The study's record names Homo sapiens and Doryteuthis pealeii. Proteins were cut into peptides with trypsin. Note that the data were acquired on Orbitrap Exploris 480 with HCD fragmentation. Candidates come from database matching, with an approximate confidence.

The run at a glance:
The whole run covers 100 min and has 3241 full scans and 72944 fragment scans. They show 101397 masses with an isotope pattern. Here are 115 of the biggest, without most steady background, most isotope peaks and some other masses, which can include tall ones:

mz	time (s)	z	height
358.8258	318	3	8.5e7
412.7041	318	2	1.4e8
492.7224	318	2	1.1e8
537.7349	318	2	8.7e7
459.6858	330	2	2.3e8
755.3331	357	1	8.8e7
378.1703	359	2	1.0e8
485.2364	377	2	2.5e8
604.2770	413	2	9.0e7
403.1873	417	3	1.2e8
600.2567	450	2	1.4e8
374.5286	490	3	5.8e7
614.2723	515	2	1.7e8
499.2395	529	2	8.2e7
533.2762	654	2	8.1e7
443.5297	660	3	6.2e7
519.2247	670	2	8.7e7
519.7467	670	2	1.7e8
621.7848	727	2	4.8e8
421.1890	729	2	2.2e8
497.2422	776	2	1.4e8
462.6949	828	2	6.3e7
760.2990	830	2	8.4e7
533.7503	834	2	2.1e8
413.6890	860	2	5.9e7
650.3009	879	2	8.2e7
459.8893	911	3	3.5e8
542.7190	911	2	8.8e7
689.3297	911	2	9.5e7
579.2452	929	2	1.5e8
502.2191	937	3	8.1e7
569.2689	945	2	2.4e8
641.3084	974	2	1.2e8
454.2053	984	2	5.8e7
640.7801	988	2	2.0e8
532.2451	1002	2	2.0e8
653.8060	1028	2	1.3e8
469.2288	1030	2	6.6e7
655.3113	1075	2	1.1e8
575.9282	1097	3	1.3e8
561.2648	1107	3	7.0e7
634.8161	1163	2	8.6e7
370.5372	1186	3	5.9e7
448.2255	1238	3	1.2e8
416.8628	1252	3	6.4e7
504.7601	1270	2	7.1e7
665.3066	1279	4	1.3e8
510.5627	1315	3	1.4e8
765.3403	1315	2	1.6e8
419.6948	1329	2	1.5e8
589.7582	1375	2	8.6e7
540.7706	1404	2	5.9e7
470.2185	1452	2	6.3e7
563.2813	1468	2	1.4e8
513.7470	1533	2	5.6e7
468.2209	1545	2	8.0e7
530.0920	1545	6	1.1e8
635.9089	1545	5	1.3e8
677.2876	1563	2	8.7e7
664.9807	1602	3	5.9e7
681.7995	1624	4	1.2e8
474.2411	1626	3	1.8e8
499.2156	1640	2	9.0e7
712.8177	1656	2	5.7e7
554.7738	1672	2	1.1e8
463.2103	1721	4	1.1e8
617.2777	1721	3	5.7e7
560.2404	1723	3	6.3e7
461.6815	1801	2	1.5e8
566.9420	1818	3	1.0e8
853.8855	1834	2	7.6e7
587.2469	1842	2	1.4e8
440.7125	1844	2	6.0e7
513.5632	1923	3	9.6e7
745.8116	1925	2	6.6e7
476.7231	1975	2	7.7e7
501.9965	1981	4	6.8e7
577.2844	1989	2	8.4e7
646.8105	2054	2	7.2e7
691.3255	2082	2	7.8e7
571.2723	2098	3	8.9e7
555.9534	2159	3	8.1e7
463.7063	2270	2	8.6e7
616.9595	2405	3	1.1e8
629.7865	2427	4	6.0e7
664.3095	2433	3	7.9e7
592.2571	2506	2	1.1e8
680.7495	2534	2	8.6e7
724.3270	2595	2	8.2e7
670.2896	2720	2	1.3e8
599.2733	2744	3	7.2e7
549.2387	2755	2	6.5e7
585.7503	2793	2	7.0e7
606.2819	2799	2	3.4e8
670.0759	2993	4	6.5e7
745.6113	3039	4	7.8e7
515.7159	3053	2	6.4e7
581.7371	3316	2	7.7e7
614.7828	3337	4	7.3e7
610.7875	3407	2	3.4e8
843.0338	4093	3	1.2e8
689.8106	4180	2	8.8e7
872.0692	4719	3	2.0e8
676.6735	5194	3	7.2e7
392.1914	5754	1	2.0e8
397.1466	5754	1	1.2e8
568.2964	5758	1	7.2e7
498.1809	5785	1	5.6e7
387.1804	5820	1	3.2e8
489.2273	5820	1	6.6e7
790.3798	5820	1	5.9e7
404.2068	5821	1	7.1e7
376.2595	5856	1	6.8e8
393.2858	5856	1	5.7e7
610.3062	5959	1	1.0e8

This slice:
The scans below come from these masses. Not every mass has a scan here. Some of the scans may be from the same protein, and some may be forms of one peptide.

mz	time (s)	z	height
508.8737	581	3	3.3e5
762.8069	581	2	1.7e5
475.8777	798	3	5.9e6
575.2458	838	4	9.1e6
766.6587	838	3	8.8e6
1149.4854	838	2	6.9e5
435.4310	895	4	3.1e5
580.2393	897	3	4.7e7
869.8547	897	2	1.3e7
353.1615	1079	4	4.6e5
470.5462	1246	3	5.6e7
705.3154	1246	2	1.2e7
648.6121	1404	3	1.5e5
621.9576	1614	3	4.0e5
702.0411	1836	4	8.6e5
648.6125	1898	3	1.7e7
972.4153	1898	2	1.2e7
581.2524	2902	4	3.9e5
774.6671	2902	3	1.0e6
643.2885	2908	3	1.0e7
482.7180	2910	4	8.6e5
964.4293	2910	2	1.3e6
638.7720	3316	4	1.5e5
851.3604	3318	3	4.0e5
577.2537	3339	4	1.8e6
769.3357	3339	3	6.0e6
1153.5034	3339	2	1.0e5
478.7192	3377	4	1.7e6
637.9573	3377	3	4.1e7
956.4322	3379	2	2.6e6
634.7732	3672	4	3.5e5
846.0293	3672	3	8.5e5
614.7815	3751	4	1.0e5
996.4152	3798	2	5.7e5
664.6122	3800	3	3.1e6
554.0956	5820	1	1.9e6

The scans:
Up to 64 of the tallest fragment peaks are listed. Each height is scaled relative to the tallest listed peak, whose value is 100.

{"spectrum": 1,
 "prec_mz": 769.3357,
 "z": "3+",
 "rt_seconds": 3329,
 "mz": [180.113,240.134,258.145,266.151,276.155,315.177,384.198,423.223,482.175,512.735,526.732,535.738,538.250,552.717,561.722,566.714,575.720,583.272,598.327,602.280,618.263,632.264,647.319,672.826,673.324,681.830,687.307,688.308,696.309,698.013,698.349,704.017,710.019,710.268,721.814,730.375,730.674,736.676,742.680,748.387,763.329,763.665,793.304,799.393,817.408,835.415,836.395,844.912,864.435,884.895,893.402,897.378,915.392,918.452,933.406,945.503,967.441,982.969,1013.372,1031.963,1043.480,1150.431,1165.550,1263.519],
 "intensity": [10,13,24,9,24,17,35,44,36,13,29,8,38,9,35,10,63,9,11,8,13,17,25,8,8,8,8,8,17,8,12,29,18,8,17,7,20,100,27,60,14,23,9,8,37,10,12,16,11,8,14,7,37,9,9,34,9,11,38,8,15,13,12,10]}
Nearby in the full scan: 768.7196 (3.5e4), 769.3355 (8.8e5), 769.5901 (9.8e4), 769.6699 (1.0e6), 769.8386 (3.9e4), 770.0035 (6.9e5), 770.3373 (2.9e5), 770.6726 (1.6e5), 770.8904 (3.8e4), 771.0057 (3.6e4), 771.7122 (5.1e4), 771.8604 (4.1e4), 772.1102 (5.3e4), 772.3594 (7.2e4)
Sequence: SARS[+79.9663]PMTSDHIKS[+79.9663]PIDFEK (confidence 0.98)
Fragment ions: precursor-H3PO4(3+) = 736.676; b10(2+) = 575.720; y6 = 748.387; y3 = 423.223; y4 = 538.250; b9 = 1013.372; y7-H3PO4 = 817.408; y7 = 915.392; b4 = 482.175; b4-H3PO4 = 384.198; y8-H3PO4 = 945.503; b10-H3PO4(2+) = 526.732; y10(2+) = 647.319; y2-H2O = 258.145; y2 = 276.155; precursor-NH3(3+) = 763.665; b12(2+) = 696.309; b11(2+) = 632.264; b3 = 315.177; y8 = 1043.480; b16-H3PO4(2+) = 893.402; precursor-H2O(3+) = 763.329; b10 = 1150.431; b11-H3PO4 = 1165.550; y10-H3PO4(2+) = 598.327; b11 = 1263.519; b10-H2O(2+) = 566.714; b11-H3PO4(2+) = 583.272; b7-H2O = 793.304; b6 = 710.268; b12-H2O(2+) = 687.307; int. PIDFE = 602.280; y7-H2O = 897.378; y6-H2O = 730.375

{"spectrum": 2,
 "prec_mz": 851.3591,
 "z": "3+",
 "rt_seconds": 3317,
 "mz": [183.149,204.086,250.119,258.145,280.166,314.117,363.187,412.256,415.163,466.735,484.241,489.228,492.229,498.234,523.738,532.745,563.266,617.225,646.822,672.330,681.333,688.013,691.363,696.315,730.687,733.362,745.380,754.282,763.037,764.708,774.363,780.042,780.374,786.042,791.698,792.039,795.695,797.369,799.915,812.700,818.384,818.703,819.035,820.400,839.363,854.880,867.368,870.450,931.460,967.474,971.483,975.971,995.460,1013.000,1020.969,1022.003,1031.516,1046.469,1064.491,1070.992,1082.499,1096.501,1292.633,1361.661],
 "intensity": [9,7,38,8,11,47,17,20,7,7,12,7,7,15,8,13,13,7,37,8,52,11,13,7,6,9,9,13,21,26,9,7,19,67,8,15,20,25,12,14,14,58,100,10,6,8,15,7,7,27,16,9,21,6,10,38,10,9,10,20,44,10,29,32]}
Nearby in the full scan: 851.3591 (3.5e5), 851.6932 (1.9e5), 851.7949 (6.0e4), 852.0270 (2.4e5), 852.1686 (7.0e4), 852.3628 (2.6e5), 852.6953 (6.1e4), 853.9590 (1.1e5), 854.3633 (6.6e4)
Sequence: S[+79.9663]PM[+15.9949]TSDHIKS[+79.9663]PIDFEKAESEK (confidence 0.98)
Fragment ions: precursor-H3PO4(3+) iso1 = 819.035; precursor-H3PO4(3+) = 818.703; y12-H3PO4(2+) = 681.333; b3-H3PO4 = 314.117; y9 = 1082.499; y18-H3PO4(2+) = 1022.003; y11(2+) = 646.822; y12-H3PO4 = 1361.661; y11 = 1292.633; y8 = 967.474; b9-H3PO4 = 995.460; y20(3+) = 795.695; y18(2+) = 1070.992; y3 = 363.187; y17-H3PO4(2+) = 971.483; b9-H3PO4(2+) = 498.234; b8-H3PO4 = 867.368; y6 = 691.363; b7-H3PO4 = 754.282; y9-H2O(2+) = 532.745; y5 = 563.266; y8(2+) = 484.241; y7 = 820.400; y9-H2O = 1064.491; y13-H3PO4(2+) = 745.380; y2-H2O = 258.145; b4-H3PO4 = 415.163; y15-H3PO4(2+) = 870.450; y4 = 492.229; b6-H3PO4 = 617.225

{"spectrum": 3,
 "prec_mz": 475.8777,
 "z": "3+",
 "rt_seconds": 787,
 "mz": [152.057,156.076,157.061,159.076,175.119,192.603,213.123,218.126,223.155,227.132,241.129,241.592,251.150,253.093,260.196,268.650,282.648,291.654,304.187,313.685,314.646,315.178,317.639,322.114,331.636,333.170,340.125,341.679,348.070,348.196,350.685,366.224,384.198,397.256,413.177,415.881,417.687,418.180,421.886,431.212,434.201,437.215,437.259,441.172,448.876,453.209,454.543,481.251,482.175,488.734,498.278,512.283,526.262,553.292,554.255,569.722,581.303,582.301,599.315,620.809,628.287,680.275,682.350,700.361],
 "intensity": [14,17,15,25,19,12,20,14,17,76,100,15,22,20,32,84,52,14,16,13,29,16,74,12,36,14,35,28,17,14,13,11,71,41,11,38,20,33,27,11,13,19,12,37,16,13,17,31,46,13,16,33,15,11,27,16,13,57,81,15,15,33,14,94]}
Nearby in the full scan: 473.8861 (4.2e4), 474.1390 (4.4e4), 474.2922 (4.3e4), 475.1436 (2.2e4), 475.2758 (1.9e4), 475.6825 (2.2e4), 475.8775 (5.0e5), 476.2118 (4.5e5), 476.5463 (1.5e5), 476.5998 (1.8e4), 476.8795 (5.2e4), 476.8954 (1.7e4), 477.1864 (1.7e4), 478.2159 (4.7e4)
Sequence: SARS[+79.9663]PM[+15.9949]TSDHIK (confidence 0.99)
Fragment ions: b5-H3PO4(2+) = 241.129; y6 = 700.361; y5 = 599.315; b4-H3PO4 = 384.198; b4 = 482.175; y3 = 397.256; int. TSDH = 441.172; int. SDH = 340.125; y4 = 512.283; y2 = 260.196; b5-H3PO4 = 481.251; b6-H3PO4(2+) = 314.646; y6-H2O(2+) = 341.679; b2 = 159.076; int. HI = 251.150; int. DH = 253.093; int. HI-CO = 223.155; precursor-CH4SO(3+) = 454.543; b3 = 315.178; b4(2+) = 241.592; b6-H3PO4 = 628.287; y11-H3PO4(2+) = 620.809; y6-H2O = 682.350; int. SDHI = 453.209; y6(2+) = 350.685; y5-H2O = 581.303; b4-H3PO4(2+) = 192.603; int. SDH-H2O = 322.114

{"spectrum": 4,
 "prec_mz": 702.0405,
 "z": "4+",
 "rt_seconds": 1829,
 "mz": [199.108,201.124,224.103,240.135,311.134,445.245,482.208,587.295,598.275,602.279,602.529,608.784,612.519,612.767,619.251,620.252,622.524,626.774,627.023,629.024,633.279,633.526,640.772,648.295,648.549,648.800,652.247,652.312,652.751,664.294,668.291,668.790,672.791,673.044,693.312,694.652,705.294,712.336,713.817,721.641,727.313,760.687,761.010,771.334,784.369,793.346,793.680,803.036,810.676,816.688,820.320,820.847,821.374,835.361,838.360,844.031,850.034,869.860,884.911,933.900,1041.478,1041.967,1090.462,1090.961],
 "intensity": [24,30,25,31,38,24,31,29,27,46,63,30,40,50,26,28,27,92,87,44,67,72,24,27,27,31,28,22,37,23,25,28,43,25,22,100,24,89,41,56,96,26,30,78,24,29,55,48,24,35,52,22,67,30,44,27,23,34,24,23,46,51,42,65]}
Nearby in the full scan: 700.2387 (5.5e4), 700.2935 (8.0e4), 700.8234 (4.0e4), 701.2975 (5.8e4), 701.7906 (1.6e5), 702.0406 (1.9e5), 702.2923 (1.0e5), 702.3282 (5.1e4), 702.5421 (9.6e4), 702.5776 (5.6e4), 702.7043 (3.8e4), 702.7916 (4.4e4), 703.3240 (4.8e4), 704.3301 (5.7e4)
Sequence: SATS[+79.9663]PTPSEKVDDESSARS[+79.9663]PTHSDR isolated at M+1 (confidence 0.40) or SATSPT[+79.9663]PSEKVDDESSARS[+79.9663]PTHSDR isolated at M+1 (confidence 0.15) or S[+79.9663]ATSPTPSEKVDDESSARS[+79.9663]PTHSDR isolated at M+1 (confidence 0.10) or SATS[+79.9663]PTPSEKVDDES[+79.9663]SARSPTHSDR isolated at M+1 (confidence 0.05)
The peaks do not settle the modification site.
Fragment ions under the best match: y19(3+) = 727.313; y6 = 712.336; y14-H3PO4(2+) = 771.334; y19(2+) iso1 = 1090.961; y21(3+) iso1 = 793.680; y14(2+) = 820.320; y19-H3PO4(2+) = 1041.478; y19(2+) = 1090.462; b14-H3PO4(2+) = 713.817; y15(2+) = 869.860; y21(3+) = 793.346; b12(2+) = 640.772; y16-H3PO4(2+) = 884.911; y12(2+) = 705.294; y16(2+) = 933.900

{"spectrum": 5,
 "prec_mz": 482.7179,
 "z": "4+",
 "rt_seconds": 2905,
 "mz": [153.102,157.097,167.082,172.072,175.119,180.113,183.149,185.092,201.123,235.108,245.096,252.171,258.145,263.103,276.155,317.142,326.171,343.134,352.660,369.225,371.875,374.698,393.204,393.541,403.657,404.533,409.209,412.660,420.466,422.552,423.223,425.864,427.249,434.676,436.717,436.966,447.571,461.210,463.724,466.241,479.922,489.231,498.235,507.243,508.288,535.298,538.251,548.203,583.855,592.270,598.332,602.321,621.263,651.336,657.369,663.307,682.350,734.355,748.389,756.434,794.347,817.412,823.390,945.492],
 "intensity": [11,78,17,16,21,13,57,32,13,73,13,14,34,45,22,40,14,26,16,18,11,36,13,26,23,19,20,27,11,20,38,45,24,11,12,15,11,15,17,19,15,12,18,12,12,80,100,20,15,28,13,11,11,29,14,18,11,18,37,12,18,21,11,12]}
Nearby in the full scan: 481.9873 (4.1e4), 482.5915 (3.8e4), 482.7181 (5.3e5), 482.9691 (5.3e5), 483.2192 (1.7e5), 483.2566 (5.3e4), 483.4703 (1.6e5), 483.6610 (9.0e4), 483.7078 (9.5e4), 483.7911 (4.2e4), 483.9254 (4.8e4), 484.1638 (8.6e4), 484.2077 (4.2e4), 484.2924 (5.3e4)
Against scan 1, this peptide measures about 378.14 Da lighter. Shared peaks include scan 1's y2, y3, y4 and y6. Moved by the same mass, divided by the ion's charge: scan 1's b12(2+) to 507.243 (b9(2+) here).
Sequence: SPM[+15.9949]TSDHIKS[+79.9663]PIDFEK (confidence 0.95)
Fragment ions: y4 = 538.251; a2 = 157.097; y3 = 423.223; y6 = 748.389; y6(2+) = 374.698; y2-H2O = 258.145; b2 = 185.092; y5 = 651.336; y2 = 276.155; y7-H3PO4 = 817.412; int. PM[+15.9949]TSD = 548.203; y7-H3PO4(2+) = 409.209; b9-H2O(2+) = 498.235; b2-H2O = 167.082; y5(2+) = 326.171; y10-H3PO4(2+) = 598.332; b9(2+) = 507.243

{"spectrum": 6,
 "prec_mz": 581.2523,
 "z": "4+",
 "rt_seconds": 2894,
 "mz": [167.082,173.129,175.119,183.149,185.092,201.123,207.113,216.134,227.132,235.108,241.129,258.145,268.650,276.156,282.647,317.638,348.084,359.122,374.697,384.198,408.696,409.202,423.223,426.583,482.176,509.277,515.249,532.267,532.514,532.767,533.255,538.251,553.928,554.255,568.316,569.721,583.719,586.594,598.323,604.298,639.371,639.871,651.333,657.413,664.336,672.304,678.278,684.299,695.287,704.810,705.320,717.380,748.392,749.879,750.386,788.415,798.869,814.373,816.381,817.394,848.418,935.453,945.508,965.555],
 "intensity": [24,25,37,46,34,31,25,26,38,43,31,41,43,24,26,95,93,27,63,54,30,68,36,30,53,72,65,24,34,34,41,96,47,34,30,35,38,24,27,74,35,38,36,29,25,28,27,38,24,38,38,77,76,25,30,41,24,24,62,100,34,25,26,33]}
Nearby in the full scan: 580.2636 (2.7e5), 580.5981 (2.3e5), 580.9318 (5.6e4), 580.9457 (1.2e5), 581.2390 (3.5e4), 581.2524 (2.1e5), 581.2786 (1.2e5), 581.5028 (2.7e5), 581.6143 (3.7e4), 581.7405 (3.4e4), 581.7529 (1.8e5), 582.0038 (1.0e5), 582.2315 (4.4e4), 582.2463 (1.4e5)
Compared with scan 1, this peptide measures about 15.99 Da heavier. Recurring here: that scan's b4, y2, y3, y4 and y6. Shifted by that mass, divided by the ion's charge: that scan's b10(2+) to 583.719.
Sequence: SARS[+79.9663]PM[+15.9949]TSDHIKS[+79.9663]PIDFEK (confidence 0.80) or S[+79.9663]ARSPM[+15.9949]TSDHIKS[+79.9663]PIDFEK (confidence 0.15)
The peaks do not settle the modification site.
Fragment ions under the best match: y4 = 538.251; y6 = 748.392; y6(2+) = 374.697; b4-H3PO4 = 384.198; b4 = 482.176; y2-H2O = 258.145; b10(2+) = 583.719; y3 = 423.223; y5 = 651.333; b5-H3PO4(2+) = 241.129; y13-H3PO4(2+) iso1 = 750.386; y10-H3PO4(2+) = 598.323; y8-H3PO4 = 945.508; y13-H3PO4(2+) = 749.879; y13(2+) = 798.869; y2 = 276.156

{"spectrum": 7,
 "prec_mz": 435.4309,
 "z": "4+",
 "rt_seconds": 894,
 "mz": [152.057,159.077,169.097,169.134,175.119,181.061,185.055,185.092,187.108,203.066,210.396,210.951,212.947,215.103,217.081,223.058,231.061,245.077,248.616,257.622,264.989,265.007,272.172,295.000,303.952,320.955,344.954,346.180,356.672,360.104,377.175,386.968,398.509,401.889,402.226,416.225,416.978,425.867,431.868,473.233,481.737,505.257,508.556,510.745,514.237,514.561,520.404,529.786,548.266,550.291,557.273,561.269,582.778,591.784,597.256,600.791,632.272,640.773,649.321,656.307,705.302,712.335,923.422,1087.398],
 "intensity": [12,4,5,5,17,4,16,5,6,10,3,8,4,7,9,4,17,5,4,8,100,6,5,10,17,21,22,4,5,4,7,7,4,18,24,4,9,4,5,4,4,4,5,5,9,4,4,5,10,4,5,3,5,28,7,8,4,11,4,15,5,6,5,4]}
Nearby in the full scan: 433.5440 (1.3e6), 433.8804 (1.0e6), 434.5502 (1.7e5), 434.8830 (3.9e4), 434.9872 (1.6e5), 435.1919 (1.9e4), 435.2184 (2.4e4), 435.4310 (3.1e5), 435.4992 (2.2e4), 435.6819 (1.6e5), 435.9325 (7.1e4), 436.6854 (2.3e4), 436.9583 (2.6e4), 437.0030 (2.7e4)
Sequence: VDDESSARS[+79.9663]PTHSDR (confidence 0.75) or VDDESS[+79.9663]ARSPTHSDR (confidence 0.20)
The peaks do not settle the modification site.
Fragment ions under the best match: y11-H3PO4(2+) = 591.784; y1 = 175.119; y12-H3PO4(2+) = 656.307; y11(2+) = 640.773; y10-H3PO4(2+) = 548.266; y4 = 514.237; y4(2+) = 257.622; y10(2+) = 597.256; y3 = 377.175; b2 = 215.103; y6 = 712.335; a2 = 187.108; y6(2+) = 356.672; y4-H2O(2+) = 248.616; int. DDE = 360.104; y10(3+) = 398.509

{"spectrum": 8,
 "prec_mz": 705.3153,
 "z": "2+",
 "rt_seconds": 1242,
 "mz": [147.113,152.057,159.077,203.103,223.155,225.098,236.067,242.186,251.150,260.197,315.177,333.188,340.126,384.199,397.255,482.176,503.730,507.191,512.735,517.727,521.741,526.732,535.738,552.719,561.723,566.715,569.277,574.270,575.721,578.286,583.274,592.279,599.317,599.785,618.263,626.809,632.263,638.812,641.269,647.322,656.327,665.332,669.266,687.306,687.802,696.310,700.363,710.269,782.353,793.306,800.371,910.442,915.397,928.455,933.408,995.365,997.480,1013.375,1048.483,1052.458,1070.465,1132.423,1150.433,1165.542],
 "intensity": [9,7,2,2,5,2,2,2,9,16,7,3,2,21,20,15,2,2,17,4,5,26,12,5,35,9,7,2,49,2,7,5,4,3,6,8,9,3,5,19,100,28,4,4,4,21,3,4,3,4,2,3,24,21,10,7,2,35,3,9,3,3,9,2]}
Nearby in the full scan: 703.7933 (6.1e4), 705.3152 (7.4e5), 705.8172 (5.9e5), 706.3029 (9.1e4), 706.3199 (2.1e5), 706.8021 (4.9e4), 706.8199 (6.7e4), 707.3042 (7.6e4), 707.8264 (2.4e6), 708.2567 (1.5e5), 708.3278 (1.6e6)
Against scan 3, the neutral mass is about 16.00 Da lighter. The peaks in common include scan 3's b2, b3, b4, y2, y3, y5 and y6.
Sequence: SARS[+79.9663]PMTSDHIK (confidence 0.99)
Fragment ions: precursor-H3PO4(2+) = 656.327; b10(2+) = 575.721; b9 = 1013.375; b10-H3PO4(2+) = 526.732; b9-H3PO4 = 915.397; b4-H3PO4 = 384.199; y8 = 928.455; precursor-H2O(2+) = 696.310; y3 = 397.255; y2 = 260.197; b4 = 482.176; b11(2+) = 632.263; b10 = 1150.433; int. HI = 251.150; y1 = 147.113; b10-H3PO4 = 1052.458; b10-H2O(2+) = 566.715; b11-H3PO4(2+) = 583.274; b9-H2O = 995.365; b3 = 315.177; int. HI-CO = 223.155; b6 = 710.269; b7-H2O = 793.306; y5 = 599.317; int. PMTSDH = 669.266; y8-H2O = 910.442; y6 = 700.363; b10-H2O = 1132.423; y2-H2O = 242.186; b9(2+) = 507.191; y9-H3PO4 = 997.480; b2 = 159.077; b8-H3PO4 = 800.371; b11-H3PO4 = 1165.542; int. SDH = 340.126

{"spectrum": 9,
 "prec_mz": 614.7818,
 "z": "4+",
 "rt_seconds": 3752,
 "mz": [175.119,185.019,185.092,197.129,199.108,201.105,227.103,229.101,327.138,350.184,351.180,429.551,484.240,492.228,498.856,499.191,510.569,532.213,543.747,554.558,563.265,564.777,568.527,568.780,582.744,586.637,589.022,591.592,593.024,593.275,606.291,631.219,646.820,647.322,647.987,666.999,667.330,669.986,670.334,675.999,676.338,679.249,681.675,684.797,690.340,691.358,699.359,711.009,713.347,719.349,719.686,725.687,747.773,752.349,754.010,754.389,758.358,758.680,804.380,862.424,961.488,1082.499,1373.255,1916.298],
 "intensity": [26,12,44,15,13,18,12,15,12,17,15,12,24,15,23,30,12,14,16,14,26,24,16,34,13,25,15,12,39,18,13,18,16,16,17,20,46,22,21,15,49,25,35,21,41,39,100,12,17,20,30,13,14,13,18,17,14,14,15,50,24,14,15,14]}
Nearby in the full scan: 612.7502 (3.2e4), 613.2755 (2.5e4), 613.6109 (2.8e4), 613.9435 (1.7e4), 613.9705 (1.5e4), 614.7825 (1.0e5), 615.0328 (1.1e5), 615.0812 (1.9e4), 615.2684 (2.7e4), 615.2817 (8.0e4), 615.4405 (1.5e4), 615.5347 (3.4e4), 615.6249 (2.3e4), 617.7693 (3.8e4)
Against scan 2, this peptide measures about 95.96 Da lighter. Shared peaks include scan 2's y4, y5, y6, y8(2+), y9 and y11(2+).
Sequence: SPMTS[+79.9663]DHIKSPIDFEKAESEK (confidence 0.65) or SPMT[+79.9663]SDHIKSPIDFEKAESEK (confidence 0.25) or S[+79.9663]PMTSDHIKSPIDFEKAESEK (confidence 0.05)
The peaks do not settle the modification site.
Fragment ions under the best match: b2 = 185.092; y12(2+) = 690.340; y20(4+) = 593.024; y6 = 691.358; y5 = 563.265; y15(3+) = 586.637; y8(2+) = 484.240; y20(4+) iso1 = 593.275; y13(2+) = 754.389; y11(2+) iso1 = 647.322; y11(2+) = 646.820; y4 = 492.228; y9 = 1082.499; b10(2+) = 582.744

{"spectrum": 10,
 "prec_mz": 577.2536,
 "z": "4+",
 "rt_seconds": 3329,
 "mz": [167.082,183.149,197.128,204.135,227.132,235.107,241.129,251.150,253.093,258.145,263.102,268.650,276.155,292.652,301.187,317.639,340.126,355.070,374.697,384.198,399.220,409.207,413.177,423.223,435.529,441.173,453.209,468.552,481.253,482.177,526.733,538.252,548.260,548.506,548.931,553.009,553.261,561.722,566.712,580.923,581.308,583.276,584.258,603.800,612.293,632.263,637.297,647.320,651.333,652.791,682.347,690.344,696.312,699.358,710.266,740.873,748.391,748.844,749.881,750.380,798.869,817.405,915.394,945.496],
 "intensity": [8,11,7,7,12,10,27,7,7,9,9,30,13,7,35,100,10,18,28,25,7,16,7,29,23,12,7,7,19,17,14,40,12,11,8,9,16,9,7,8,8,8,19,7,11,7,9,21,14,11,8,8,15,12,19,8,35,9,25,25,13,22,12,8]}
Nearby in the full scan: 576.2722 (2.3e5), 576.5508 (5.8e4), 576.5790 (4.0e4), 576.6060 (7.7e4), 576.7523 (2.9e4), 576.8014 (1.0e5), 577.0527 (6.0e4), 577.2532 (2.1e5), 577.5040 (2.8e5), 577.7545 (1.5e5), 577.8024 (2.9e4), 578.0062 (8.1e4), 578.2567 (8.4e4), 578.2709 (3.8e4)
Same neutral mass as scan 1, at another charge and at about the same time. Shared peaks include scan 1's b11(2+), b12(2+), y2, y3, y4, y6, y7 and y10(2+).
Sequence: SARS[+79.9663]PMTSDHIKS[+79.9663]PIDFEK (confidence 0.80) or S[+79.9663]ARSPMTSDHIKS[+79.9663]PIDFEK (confidence 0.15)
The peaks do not settle the modification site.
Fragment ions under the best match: y4 = 538.252; y6 = 748.391; y3 = 423.223; y6(2+) = 374.697; b5-H3PO4(2+) = 241.129; b4-H3PO4 = 384.198; y13-H3PO4(2+) iso1 = 750.380; y13-H3PO4(2+) = 749.881; y7-H3PO4 = 817.405; y10(2+) = 647.320; b6 = 710.266; b5-H3PO4 = 481.253; b4 = 482.177; y7-H3PO4(2+) = 409.207; b12(2+) = 696.312; b10-H3PO4(2+) = 526.733; y5 = 651.333; y2 = 276.155; y13(2+) = 798.869; y12-H3PO4(2+) = 699.358; int. TSDH = 441.173; y7 = 915.394; b6-H3PO4 = 612.293; int. DF-CO = 235.107; int. SDH = 340.126; y2-H2O = 258.145; int. DF = 263.102; y8-H3PO4 = 945.496; b11-H3PO4(2+) = 583.276; int. HI = 251.150; b10-H2O(2+) = 566.712; int. SDHI = 453.209; int. DH = 253.093; b11(2+) = 632.263

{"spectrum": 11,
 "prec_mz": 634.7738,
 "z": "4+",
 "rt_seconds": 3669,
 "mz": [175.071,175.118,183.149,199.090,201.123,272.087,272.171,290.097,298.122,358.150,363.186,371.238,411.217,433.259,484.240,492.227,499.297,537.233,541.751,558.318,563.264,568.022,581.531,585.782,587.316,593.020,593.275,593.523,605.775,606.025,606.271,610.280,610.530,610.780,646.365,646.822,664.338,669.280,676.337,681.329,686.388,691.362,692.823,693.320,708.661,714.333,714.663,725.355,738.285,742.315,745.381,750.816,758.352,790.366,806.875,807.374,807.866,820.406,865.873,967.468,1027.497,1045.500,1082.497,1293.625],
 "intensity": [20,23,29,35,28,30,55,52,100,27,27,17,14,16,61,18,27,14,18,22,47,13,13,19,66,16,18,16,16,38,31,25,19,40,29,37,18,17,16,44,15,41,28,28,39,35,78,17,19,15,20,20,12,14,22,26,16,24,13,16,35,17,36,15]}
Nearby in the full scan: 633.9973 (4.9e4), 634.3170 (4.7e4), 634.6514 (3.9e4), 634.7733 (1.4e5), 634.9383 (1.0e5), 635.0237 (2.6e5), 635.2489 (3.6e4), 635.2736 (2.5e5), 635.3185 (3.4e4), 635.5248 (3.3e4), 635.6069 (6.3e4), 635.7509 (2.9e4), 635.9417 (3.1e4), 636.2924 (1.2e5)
Against scan 2, the neutral mass is about 15.99 Da lighter. Recurring here: that scan's y4, y5, y6, y7, y8, y8(2+), y9 and y11(2+). Moved by the same mass, divided by the ion's charge: that scan's y20(3+) to 790.366.
Sequence: S[+79.9663]PMTSDHIKS[+79.9663]PIDFEKAESEK (confidence 0.95)
Fragment ions: b3-H3PO4 = 298.122; y18(3+) iso1 = 714.663; y8(2+) = 484.240; y5 = 563.264; y12-H3PO4(2+) = 681.329; y6 = 691.362; precursor-H3PO4(4+) iso2 = 610.780; y11(2+) = 646.822; y9 = 1082.497; y18(3+) = 714.333; y3 = 363.186; precursor-H3PO4(4+) = 610.280; y7 = 820.406; y13-H3PO4(2+) = 745.381; precursor-H3PO4(4+) iso1 = 610.530; b7-H3PO4 = 738.285; y20(4+) iso1 = 593.275; y9(2+) = 541.751; y4 = 492.227; y8 = 967.468; y20(4+) iso2 = 593.523; y20(4+) = 593.020; y20(3+) = 790.366

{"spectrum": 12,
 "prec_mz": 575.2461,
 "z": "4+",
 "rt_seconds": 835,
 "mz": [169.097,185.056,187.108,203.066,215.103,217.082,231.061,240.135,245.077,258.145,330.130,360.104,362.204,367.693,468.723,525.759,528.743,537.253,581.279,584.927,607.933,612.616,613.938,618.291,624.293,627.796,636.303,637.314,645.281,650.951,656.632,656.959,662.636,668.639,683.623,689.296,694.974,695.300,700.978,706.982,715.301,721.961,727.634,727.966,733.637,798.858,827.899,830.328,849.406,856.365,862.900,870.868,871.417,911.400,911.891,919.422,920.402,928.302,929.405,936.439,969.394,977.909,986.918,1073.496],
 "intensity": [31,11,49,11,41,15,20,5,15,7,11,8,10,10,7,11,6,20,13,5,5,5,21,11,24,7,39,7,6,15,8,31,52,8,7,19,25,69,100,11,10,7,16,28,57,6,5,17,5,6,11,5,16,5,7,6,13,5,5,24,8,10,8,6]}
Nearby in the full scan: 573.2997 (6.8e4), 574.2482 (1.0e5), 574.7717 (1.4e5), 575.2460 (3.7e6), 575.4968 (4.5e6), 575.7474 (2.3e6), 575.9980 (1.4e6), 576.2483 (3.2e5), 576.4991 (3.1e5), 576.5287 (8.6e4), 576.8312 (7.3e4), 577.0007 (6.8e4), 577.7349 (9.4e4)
Sequence: VDDESSARS[+79.9663]PTHSDRSESQK (confidence 0.80) or VDDESS[+79.9663]ARSPTHSDRSESQK (confidence 0.15)
The peaks do not settle the modification site.
Fragment ions under the best match: y18(3+) = 695.300; y19(3+) = 733.637; a2 = 187.108; b2 = 215.103; y11(2+) = 636.303; y8 = 936.439; y16(3+) = 613.938; int. DD = 231.061; y9(2+) = 537.253; y16-H3PO4(2+) = 871.417; int. ES = 217.082; int. DE = 245.077; y16(2+) = 920.402; int. SD = 203.066; b3 = 330.130; int. SD-H2O = 185.056; y6(2+) = 367.693; y3 = 362.204; int. DDE = 360.104; y2-NH3 = 258.145; y11-NH3(2+) = 627.796; y16-NH3(2+) = 911.891; y8(2+) = 468.723; y9 = 1073.496; y9-NH3(2+) = 528.743; b9-H3PO4 = 929.405; y15(3+) = 584.927; y16-H2O(2+) = 911.400; y15-H3PO4(2+) = 827.899; y7 = 849.406

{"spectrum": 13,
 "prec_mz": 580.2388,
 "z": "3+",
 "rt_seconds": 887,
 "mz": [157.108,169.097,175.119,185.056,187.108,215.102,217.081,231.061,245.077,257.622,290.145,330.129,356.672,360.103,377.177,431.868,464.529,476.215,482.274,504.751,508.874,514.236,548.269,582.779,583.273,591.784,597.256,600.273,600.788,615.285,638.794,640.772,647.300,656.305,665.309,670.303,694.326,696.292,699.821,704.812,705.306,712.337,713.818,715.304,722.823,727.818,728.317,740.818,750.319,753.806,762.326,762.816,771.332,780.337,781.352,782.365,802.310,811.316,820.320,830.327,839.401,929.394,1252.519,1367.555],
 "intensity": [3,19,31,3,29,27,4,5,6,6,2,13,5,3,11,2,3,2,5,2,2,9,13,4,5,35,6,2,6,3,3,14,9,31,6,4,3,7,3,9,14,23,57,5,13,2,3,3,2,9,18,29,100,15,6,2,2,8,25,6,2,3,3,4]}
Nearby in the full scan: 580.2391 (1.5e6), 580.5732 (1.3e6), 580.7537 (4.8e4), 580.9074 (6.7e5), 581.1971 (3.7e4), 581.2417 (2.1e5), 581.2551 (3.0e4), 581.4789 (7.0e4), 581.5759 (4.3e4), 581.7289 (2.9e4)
Sequence: VDDESSARS[+79.9663]PTHSDR (confidence 0.99)
Fragment ions: y14-H3PO4(2+) = 771.332; y13-H3PO4(2+) = 713.818; y11-H3PO4(2+) = 591.784; y1 = 175.119; y12-H3PO4(2+) = 656.305; a2 = 187.108; b2 = 215.102; y14(2+) = 820.320; y6 = 712.337; y11(2+) = 640.772; b3 = 330.129; y10-H3PO4(2+) = 548.269; y3 = 377.177; y13-H2O(2+) = 753.806; y4 = 514.236; y14-H2O(2+) = 811.316; y12-H2O(2+) = 696.292; y7-H3PO4 = 781.352; int. DE = 245.077; y10(2+) = 597.256; y4(2+) = 257.622; y6(2+) = 356.672; int. DD = 231.061; int. ES = 217.081; b9-H3PO4 = 929.394; y6-H2O = 694.326; y1-H2O = 157.108; y5 = 615.285; int. DDE = 360.103; y9-H3PO4(2+) = 504.751; y2 = 290.145; y13(3+) = 508.874

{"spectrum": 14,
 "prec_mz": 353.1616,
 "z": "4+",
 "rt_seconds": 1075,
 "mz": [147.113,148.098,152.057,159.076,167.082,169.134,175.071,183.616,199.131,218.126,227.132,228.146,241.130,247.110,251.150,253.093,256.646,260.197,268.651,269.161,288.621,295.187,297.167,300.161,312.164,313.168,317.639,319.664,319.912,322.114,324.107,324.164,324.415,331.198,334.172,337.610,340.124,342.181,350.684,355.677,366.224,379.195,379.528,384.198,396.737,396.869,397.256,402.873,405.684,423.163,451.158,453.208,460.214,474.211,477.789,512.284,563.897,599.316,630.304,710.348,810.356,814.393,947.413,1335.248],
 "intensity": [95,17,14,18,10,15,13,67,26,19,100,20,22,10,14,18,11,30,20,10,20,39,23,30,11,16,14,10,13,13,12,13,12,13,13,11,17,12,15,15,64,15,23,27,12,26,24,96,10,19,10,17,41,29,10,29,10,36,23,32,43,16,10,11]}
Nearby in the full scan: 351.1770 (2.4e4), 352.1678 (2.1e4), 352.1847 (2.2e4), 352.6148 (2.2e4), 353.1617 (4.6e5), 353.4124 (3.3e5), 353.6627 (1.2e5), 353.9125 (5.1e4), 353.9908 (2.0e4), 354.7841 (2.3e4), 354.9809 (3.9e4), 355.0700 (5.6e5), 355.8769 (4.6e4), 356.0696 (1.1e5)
The same neutral mass as scan 8, at another charge, but 3 min earlier. The peaks in common include that scan's b2, y1, y2, y3 and y5.
Sequence: SARS[+79.9663]PMTSDHIK (confidence 0.60) or S[+79.9663]ARSPMTSDHIK (confidence 0.40)
The peaks do not settle the modification site.
Fragment ions under the best match: y1 = 147.113; y5 = 599.316; y5(2+) = 300.161; y2 = 260.197; y4 = 512.284; b4-H3PO4 = 384.198; y3(2+) = 199.131; y3 = 397.256; b3-H2O = 297.167; b5-H3PO4(2+) = 241.130; b2 = 159.076; int. SDHI = 453.208; int. SDH = 340.124; y6(2+) = 350.684; int. SDH-H2O = 322.114; y4(2+) = 256.646

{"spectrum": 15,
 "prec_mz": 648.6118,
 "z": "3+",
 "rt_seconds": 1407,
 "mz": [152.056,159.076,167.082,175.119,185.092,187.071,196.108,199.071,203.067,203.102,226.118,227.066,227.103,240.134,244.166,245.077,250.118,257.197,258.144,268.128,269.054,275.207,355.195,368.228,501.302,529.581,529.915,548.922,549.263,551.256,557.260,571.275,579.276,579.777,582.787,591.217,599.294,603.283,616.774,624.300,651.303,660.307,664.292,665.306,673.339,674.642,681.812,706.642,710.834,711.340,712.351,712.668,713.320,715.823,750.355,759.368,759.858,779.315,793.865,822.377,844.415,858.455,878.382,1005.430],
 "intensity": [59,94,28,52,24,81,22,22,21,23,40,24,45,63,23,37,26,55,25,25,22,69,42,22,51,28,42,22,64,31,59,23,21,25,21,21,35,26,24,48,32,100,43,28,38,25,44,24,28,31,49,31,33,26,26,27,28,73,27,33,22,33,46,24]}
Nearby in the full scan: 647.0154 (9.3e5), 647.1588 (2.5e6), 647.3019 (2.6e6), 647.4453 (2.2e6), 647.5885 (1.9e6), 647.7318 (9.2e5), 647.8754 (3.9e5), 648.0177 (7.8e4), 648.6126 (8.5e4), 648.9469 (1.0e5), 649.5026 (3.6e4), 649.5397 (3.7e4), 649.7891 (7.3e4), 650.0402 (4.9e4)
Sequence: SATS[+79.9663]PTPSEKVDDESSAR (confidence 0.85) or SATSPT[+79.9663]PSEKVDDESSAR (confidence 0.10)
The peaks do not settle the modification site.
Fragment ions under the best match: y12(2+) = 660.307; b2 = 159.076; y7 = 779.315; y5 = 549.263; y1 = 175.119; b7-H3PO4 = 624.300; y8 = 878.382; y6 = 664.292; y12-H2O(2+) = 651.303; b8-H3PO4 = 711.340; y13(2+) = 710.834; y14(2+) = 759.368; y15-H3PO4(2+) = 793.865; y14-H2O(2+) = 750.355

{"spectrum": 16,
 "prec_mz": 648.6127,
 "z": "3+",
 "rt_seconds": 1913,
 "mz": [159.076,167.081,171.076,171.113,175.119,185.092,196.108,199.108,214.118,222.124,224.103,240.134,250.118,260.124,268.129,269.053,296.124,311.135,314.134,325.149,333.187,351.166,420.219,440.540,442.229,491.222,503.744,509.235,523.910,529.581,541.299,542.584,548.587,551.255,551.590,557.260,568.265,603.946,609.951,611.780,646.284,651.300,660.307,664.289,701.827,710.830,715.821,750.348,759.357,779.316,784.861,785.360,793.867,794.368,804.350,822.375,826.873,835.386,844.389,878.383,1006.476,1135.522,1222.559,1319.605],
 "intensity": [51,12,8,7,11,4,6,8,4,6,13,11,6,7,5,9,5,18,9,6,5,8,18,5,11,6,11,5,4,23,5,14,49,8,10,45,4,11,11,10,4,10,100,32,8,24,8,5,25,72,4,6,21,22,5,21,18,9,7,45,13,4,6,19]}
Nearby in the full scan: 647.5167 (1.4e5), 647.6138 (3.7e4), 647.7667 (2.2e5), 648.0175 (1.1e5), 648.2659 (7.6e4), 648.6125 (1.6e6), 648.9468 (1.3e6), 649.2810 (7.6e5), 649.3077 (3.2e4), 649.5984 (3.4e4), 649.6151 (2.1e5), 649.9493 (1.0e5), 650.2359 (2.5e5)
The same precursor as scan 15, but 8 min later. Recurring here: scan 15's b2, y1, y6, y7, y8, y12(2+), y13(2+) and y14(2+).
Sequence: SATS[+79.9663]PTPSEKVDDESSAR (confidence 0.98)
Fragment ions: y12(2+) = 660.307; y7 = 779.316; b2 = 159.076; y8 = 878.383; y6 = 664.289; y14(2+) = 759.357; y13(2+) = 710.830; y15-H3PO4(2+) iso1 = 794.368; y15-H3PO4(2+) = 793.867; y12 = 1319.605; y4 = 420.219; y9 = 1006.476; int. PS-H2O = 167.081; y9(2+) = 503.744; y1 = 175.119; int. PSEK = 442.229; y12-H2O(2+) = 651.300; y11(2+) = 611.780; int. TS[+79.9663] = 269.053; int. PSE = 314.134; y13-H2O(2+) = 701.827; int. PT = 199.108; y16-H3PO4(2+) = 844.389; int. PT-CO = 171.113; b3 = 260.124; y11 = 1222.559; y14-H2O(2+) = 750.348; int. PSEKV = 541.299; y3 = 333.187; int. PSE-H2O = 296.124; int. PS = 185.092; y10(2+) = 568.265; y10 = 1135.522; y6-H2O = 646.284

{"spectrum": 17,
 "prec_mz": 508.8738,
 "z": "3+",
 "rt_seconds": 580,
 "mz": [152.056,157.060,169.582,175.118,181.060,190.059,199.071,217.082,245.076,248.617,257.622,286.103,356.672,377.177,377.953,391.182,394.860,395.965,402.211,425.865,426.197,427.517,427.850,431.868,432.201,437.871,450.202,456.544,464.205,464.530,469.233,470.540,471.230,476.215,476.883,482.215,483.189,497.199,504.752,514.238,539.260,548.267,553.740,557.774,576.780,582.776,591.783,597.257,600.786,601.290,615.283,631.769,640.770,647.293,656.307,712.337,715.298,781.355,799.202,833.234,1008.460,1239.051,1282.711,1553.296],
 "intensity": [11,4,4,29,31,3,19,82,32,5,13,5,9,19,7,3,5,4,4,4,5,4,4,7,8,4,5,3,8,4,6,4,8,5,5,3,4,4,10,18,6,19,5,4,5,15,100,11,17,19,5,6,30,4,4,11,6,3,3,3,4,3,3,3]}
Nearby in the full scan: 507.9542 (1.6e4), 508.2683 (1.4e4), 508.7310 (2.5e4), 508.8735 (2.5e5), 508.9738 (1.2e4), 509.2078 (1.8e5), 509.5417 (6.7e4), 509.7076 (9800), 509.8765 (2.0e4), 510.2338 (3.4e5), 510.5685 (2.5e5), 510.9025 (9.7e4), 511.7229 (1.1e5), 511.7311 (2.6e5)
Against scan 13, the neutral mass is about 214.09 Da lighter. Shared peaks include that scan's y3, y4, y4(2+), y5, y6, y6(2+), y10(2+) and y11(2+).
Sequence: DESSARS[+79.9663]PTHSDR (confidence 0.99)
Fragment ions: y11-H3PO4(2+) = 591.783; a2 = 217.082; b2 = 245.076; y11(2+) = 640.770; y1 = 175.118; y3 = 377.177; y10-H3PO4(2+) = 548.267; y4 = 514.238; y4(2+) = 257.622; y6 = 712.337; y10(2+) = 597.257; y9-H3PO4(2+) = 504.752; y6(2+) = 356.672; y11-H2O(2+) = 631.769; b7-H3PO4 = 715.298; y8-H3PO4(2+) = 469.233; y5 = 615.283; precursor-H3PO4(3+) = 476.215; y9(2+) = 553.740; y4-H2O(2+) = 248.617; y11(3+) iso1 = 427.850; y12-H3PO4(2+) = 656.307; int. SSAR = 402.211; y11(3+) = 427.517; y7-H3PO4(2+) = 391.182; y7-H3PO4 = 781.355

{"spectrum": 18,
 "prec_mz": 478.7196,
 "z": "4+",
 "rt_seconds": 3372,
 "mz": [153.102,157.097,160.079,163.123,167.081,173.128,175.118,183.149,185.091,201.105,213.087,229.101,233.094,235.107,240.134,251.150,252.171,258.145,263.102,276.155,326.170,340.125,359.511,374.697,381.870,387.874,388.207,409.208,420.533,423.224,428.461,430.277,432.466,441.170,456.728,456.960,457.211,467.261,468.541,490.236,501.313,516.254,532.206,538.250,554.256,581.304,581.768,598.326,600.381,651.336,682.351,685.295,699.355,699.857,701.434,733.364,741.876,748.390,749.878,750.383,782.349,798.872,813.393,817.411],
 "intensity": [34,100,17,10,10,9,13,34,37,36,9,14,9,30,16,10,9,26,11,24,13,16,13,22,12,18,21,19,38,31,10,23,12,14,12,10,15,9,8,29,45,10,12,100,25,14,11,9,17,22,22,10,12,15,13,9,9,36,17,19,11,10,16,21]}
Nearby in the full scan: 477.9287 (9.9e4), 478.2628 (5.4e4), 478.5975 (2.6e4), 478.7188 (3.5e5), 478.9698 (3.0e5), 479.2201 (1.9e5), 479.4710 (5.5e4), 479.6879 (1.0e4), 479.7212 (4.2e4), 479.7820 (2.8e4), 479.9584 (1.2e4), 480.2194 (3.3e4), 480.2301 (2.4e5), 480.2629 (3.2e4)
Against scan 5, this peptide measures about 15.99 Da lighter. Recurring here: scan 5's b2, y2, y3, y4, y5, y5(2+), y6 and y6(2+).
Sequence: SPMTSDHIKS[+79.9663]PIDFEK (confidence 0.98)
Fragment ions: y4 = 538.250; a2 = 157.097; b2 = 185.091; y6 = 748.390; int. PM-CO = 201.105; y3 = 423.224; int. DF-CO = 235.107; b9-H2O(2+) = 490.236; y2-H2O = 258.145; y2 = 276.155; y6(2+) = 374.697; y5 = 651.336; y7-H3PO4 = 817.411; y13-H3PO4(2+) iso1 = 750.383; y7-H3PO4(2+) = 409.208; y13-H3PO4(2+) = 749.878; int. SDH = 340.125; y12-H3PO4(2+) iso1 = 699.857; y15(4+) iso1 = 457.211; int. PM = 229.101; int. TSDH = 441.170; y5(2+) = 326.170; int. PMTSD = 532.206; y12-H3PO4(2+) = 699.355; int. DF = 263.102; y13(2+) = 798.872; int. HI = 251.150; y15(4+) = 456.960; b2-H2O = 167.081; int. MT = 233.094; y10-H3PO4(2+) = 598.326

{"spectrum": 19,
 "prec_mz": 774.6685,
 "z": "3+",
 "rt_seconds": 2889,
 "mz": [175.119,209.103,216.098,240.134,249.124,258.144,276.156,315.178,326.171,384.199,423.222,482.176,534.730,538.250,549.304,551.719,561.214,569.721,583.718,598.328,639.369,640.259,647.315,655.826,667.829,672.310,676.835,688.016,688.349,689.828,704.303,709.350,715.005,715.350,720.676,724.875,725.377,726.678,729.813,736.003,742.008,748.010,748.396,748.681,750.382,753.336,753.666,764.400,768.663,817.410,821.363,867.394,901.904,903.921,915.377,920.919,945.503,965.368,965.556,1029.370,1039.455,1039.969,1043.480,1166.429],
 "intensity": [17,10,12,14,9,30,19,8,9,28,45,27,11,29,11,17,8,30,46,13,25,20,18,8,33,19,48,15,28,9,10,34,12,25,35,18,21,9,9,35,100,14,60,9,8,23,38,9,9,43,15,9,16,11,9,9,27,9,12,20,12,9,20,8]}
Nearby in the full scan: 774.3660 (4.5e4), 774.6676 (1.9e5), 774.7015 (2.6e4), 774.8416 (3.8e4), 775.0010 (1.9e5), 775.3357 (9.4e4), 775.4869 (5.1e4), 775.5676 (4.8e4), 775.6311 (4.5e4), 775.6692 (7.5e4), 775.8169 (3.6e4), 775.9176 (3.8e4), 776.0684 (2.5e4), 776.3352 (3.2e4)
Relative to scan 1, the neutral mass is about 16.00 Da heavier. Shared peaks include that scan's b3, b4, y2, y3, y4, y7, y8 and y10(2+). Shifted by that mass, divided by the ion's charge: scan 1's b9 to 1029.370, b10 to 1166.429, b10(2+) to 583.718, b11(2+) to 640.259, b12(2+) to 704.303.
Sequence: SARS[+79.9663]PM[+15.9949]TSDHIKS[+79.9663]PIDFEK (confidence 0.95)
Fragment ions: precursor-H3PO4(3+) = 742.008; b10(2+) = 583.718; y3 = 423.222; y7-H3PO4 = 817.410; precursor-CH4SO(3+) iso1 = 753.666; y2-H2O = 258.144; y4 = 538.250; b4-H3PO4 = 384.199; y8-H3PO4 = 945.503; b4 = 482.176; precursor-CH4SO(3+) = 753.336; y8 = 1043.480; b11(2+) = 640.259; b9 = 1029.370; y2 = 276.156; y10(2+) = 647.315; y10-H3PO4(2+) = 598.328; b18-H3PO4(2+) = 1039.455; b10-H3PO4(2+) = 534.730; b12(2+) = 704.303; y7 = 915.377; precursor-H2O(3+) = 768.663; b9-CH4SO = 965.368; y15(2+) = 920.919; y5(2+) = 326.171; b10 = 1166.429; b5-H2O = 561.214; b3 = 315.178

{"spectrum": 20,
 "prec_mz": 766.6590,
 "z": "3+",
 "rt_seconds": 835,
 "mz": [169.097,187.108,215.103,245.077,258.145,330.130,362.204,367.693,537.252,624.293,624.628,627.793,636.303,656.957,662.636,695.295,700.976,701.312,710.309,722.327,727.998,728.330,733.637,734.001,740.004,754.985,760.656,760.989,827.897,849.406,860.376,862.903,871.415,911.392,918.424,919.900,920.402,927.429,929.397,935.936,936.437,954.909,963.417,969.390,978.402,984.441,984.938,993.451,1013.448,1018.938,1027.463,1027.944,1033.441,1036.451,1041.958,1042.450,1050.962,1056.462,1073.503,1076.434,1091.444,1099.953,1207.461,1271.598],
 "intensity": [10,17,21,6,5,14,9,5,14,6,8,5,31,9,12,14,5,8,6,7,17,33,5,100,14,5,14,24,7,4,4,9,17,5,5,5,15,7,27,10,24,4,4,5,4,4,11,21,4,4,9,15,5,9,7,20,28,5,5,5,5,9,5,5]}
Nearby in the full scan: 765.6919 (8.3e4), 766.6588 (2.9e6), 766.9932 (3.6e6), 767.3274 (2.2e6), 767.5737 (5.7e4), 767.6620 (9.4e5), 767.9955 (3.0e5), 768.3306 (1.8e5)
Against scan 13, the neutral mass is about 559.26 Da heavier. Shared peaks include scan 13's b2 and b3. Moved by the same mass, divided by the ion's charge: that scan's y2 to 849.406 (y7 here), y3 to 936.437 (y8 here), y4 to 1073.503 (y9 here), y4(2+) to 537.252 (y9(2+) here), y6 to 1271.598 (y11 here).
Sequence: VDDESSARS[+79.9663]PTHSDRSESQK (confidence 0.90) or VDDESS[+79.9663]ARSPTHSDRSESQK (confidence 0.05)
The peaks do not settle the modification site.
Fragment ions under the best match: precursor-H3PO4(3+) = 734.001; y11(2+) = 636.303; y19-H3PO4(2+) = 1050.962; b9-H3PO4 = 929.397; precursor-NH3(3+) = 760.989; y8 = 936.437; y18-H3PO4(2+) = 993.451; b2 = 215.103; y16-H3PO4(2+) = 871.415; a2 = 187.108; y16(2+) = 920.402; b3 = 330.130; y18(3+) = 695.295; precursor-H2O(3+) = 760.656; y9(2+) = 537.252; y17-H3PO4(2+) = 935.936; y17(3+) = 656.957; y3 = 362.204; y19(2+) = 1099.953; y15-H3PO4(2+) = 827.897; int. DE = 245.077; y19(3+) = 733.637; y18-H2O(2+) = 1033.441; y6(2+) = 367.693; y16-H2O(2+) = 911.392; b17-H3PO4(2+) = 919.900; y11 = 1271.598; y2-NH3 = 258.145; y19-NH3(2+) = 1091.444; b11-H2O = 1207.461; y8-H2O = 918.424; y9 = 1073.503; b19(2+) = 1076.434; y9-NH3 = 1056.462; y11-NH3(2+) = 627.793; y7 = 849.406; b18-H3PO4(2+) = 963.417; b8 = 860.376

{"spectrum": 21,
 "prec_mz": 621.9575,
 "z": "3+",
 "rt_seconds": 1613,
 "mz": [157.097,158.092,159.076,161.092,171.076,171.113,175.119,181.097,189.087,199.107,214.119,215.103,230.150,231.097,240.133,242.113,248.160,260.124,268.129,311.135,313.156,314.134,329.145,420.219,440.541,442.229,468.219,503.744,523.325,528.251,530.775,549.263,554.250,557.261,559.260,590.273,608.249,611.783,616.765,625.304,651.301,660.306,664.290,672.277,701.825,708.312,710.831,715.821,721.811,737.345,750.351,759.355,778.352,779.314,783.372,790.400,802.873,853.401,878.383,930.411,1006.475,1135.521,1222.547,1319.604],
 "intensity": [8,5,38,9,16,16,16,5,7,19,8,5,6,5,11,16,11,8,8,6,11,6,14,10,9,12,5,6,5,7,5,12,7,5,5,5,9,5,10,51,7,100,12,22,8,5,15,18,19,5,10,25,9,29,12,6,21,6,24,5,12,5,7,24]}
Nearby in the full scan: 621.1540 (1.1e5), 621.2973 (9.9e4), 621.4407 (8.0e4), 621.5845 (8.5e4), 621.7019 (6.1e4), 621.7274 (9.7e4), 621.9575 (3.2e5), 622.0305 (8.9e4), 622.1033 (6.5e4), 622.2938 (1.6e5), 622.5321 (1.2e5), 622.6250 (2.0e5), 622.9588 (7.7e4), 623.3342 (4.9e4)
Compared with scan 15, the neutral mass is about 79.96 Da lighter. Shared peaks include that scan's y1, y5, y6, y7, y8, y12(2+), y13(2+) and y14(2+).
Sequence: SATSPTPSEKVDDESSAR (confidence 0.99)
Fragment ions: y12(2+) = 660.306; b2 = 159.076; y7 = 779.314; y14(2+) = 759.355; y8 = 878.383; y12 = 1319.604; y15(2+) = 802.873; int. PT = 199.107; int. PT-CO = 171.113; y1 = 175.119; int. TS-H2O = 171.076; b3-H2O = 242.113; y13(2+) = 710.831; b4-H2O = 329.145; y5 = 549.263; y9 = 1006.475; y6 = 664.290; int. PSEK = 442.229; y4 = 420.219; y14-H2O(2+) = 750.351; int. TS-CO = 161.092; b3 = 260.124; y13-H2O(2+) = 701.825; y12-H2O(2+) = 651.301; int. TS = 189.087; y11 = 1222.547; y16(2+) = 853.401; y9(2+) = 503.744; int. PSE = 314.134; y10 = 1135.521; int. VD = 215.103; y1-NH3 = 158.092; y10-H2O(2+) = 559.260; int. PT-H2O = 181.097; y11(2+) = 611.783

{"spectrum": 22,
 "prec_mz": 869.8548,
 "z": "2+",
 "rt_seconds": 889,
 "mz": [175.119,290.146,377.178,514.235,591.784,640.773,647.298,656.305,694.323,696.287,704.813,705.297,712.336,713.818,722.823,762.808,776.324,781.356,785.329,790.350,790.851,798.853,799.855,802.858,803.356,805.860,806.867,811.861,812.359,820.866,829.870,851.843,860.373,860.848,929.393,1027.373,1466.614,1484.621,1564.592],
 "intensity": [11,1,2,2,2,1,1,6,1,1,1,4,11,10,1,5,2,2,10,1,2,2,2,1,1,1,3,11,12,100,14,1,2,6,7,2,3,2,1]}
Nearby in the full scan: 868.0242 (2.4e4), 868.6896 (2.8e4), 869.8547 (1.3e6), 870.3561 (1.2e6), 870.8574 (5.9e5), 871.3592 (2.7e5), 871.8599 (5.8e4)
The same neutral mass as scan 13, in a different charge state and at about the same time. The peaks in common include that scan's y1, y2, y3, y4, y6 and y11(2+).
Sequence: VDDESSARS[+79.9663]PTHSDR (confidence 0.99)
Fragment ions: precursor-H3PO4(2+) = 820.866; y6 = 712.336; y1 = 175.119; y13-H3PO4(2+) = 713.818; b9-H3PO4 = 929.393; y12-H3PO4(2+) = 656.305; precursor-H2O(2+) = 860.848; y13(2+) = 762.808; y12(2+) = 705.297; b14-H3PO4 = 1466.614; y3 = 377.178; y11-H3PO4(2+) = 591.784; y4 = 514.235; b8 = 860.373; y7-H3PO4 = 781.356; b9 = 1027.373; b14 = 1564.592; y12-H2O(2+) = 696.287; y11(2+) = 640.773; y6-H2O = 694.323; y2 = 290.146

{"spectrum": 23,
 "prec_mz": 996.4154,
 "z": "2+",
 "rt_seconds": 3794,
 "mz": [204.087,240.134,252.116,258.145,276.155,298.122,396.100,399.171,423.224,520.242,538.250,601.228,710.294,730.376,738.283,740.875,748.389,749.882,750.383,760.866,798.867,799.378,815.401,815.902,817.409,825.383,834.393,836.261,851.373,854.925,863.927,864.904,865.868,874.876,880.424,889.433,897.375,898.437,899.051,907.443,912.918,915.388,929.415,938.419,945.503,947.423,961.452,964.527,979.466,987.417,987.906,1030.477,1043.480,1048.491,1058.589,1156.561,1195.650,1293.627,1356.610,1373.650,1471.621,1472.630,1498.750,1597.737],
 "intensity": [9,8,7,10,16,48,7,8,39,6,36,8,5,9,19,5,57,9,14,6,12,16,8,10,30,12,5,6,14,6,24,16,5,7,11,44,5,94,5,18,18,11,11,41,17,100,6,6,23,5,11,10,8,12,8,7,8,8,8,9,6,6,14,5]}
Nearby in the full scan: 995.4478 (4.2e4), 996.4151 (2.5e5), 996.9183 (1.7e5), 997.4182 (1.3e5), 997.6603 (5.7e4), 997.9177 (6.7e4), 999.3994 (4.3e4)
Relative to scan 18, the neutral mass is about 79.97 Da heavier. The peaks in common include scan 18's y2, y3, y4, y6 and y13(2+).
Sequence: S[+79.9663]PMTSDHIKS[+79.9663]PIDFEK (confidence 0.99)
Fragment ions: precursor-H3PO4(2+) = 947.423; y6 = 748.389; b3-H3PO4 = 298.122; y3 = 423.224; y4 = 538.250; y7-H3PO4 = 817.409; y15-H3PO4(2+) = 863.927; b9-H3PO4 = 979.466; b7-H3PO4 = 738.283; y15(2+) = 912.918; y8-H3PO4 = 945.503; y2 = 276.155; b8-H3PO4 = 851.373; y13-H3PO4(2+) iso1 = 750.383; y13-H3PO4 = 1498.750; y13(2+) = 798.867; precursor-NH3(2+) = 987.906; y7 = 915.388; y2-H2O = 258.145; y14-H3PO4(2+) iso1 = 815.902; y13-H3PO4(2+) = 749.882; y6-H2O = 730.376; y10-H3PO4 = 1195.650; y14-H3PO4(2+) = 815.401; y8 = 1043.480; b12-H3PO4 = 1356.610; b6-H3PO4 = 601.228; y10 = 1293.627; y9-H3PO4 = 1058.589; b4-H3PO4 = 399.171; y9 = 1156.561; b3 = 396.100; y4-H2O = 520.242; b13-H3PO4 iso1 = 1472.630; b7 = 836.261; b13-H3PO4 = 1471.621; y7-H2O = 897.375; precursor-H2O(2+) = 987.417

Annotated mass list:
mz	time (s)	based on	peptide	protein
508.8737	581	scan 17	DESSARS[+79.9663]PTHSDR	NF220
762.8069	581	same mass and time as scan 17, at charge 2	DESSARS[+79.9663]PTHSDR	NF220
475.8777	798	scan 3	SARS[+79.9663]PM[+15.9949]TSDHIK	NF220
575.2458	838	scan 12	VDDESSARS[+79.9663]PTHSDRSESQK (site uncertain)	NF220
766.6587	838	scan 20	VDDESSARS[+79.9663]PTHSDRSESQK (site uncertain)	NF220
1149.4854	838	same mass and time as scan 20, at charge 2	VDDESSARS[+79.9663]PTHSDRSESQK (site uncertain)	NF220
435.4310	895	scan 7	VDDESSARS[+79.9663]PTHSDR (site uncertain)	NF220
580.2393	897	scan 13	VDDESSARS[+79.9663]PTHSDR	NF220
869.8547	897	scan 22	VDDESSARS[+79.9663]PTHSDR	NF220
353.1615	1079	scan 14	SARS[+79.9663]PMTSDHIK (site uncertain)	NF220
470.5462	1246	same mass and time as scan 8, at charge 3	SARS[+79.9663]PMTSDHIK	NF220
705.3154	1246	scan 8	SARS[+79.9663]PMTSDHIK	NF220
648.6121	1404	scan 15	SATS[+79.9663]PTPSEKVDDESSAR (site uncertain)	NF220
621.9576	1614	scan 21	SATSPTPSEKVDDESSAR	NF220
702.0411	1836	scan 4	SATS[+79.9663]PTPSEKVDDESSARS[+79.9663]PTHSDR isolated at M+1 (only a guess)	NF220, if the peptide is right
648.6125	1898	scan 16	SATS[+79.9663]PTPSEKVDDESSAR	NF220
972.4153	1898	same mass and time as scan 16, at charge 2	SATS[+79.9663]PTPSEKVDDESSAR	NF220
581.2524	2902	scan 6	SARS[+79.9663]PM[+15.9949]TSDHIKS[+79.9663]PIDFEK (site uncertain)	NF220
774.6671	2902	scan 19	SARS[+79.9663]PM[+15.9949]TSDHIKS[+79.9663]PIDFEK	NF220
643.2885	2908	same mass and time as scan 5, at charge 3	SPM[+15.9949]TSDHIKS[+79.9663]PIDFEK	NF220
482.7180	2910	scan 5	SPM[+15.9949]TSDHIKS[+79.9663]PIDFEK	NF220
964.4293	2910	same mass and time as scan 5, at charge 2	SPM[+15.9949]TSDHIKS[+79.9663]PIDFEK	NF220
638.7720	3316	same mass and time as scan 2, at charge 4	S[+79.9663]PM[+15.9949]TSDHIKS[+79.9663]PIDFEKAESEK	NF220
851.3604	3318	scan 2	S[+79.9663]PM[+15.9949]TSDHIKS[+79.9663]PIDFEKAESEK	NF220
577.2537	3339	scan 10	SARS[+79.9663]PMTSDHIKS[+79.9663]PIDFEK (site uncertain)	NF220
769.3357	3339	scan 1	SARS[+79.9663]PMTSDHIKS[+79.9663]PIDFEK	NF220
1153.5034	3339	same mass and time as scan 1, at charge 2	SARS[+79.9663]PMTSDHIKS[+79.9663]PIDFEK	NF220
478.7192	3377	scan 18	SPMTSDHIKS[+79.9663]PIDFEK	NF220
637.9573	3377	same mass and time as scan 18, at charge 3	SPMTSDHIKS[+79.9663]PIDFEK	NF220
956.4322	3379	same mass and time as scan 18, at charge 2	SPMTSDHIKS[+79.9663]PIDFEK	NF220
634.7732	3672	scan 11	S[+79.9663]PMTSDHIKS[+79.9663]PIDFEKAESEK	NF220
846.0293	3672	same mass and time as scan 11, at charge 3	S[+79.9663]PMTSDHIKS[+79.9663]PIDFEKAESEK	NF220
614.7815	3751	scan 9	SPMTS[+79.9663]DHIKSPIDFEKAESEK (site uncertain)	NF220
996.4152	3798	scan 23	S[+79.9663]PMTSDHIKS[+79.9663]PIDFEK	NF220
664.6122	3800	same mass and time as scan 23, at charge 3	S[+79.9663]PMTSDHIKS[+79.9663]PIDFEK	NF220
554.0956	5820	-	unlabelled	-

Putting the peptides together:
- Scans 1, 2, 3, 5, 6, 7, 8, 9, 10, 11, 12, 13, 14, 15, 16, 17, 18, 19, 20, 21, 22 and 23: 8 peptides of Neurofilament protein (NF220, Q25388, Doryteuthis pealeii). These scans cover residues 855-908 of its 1200 residues. Scan 4 may belong here too.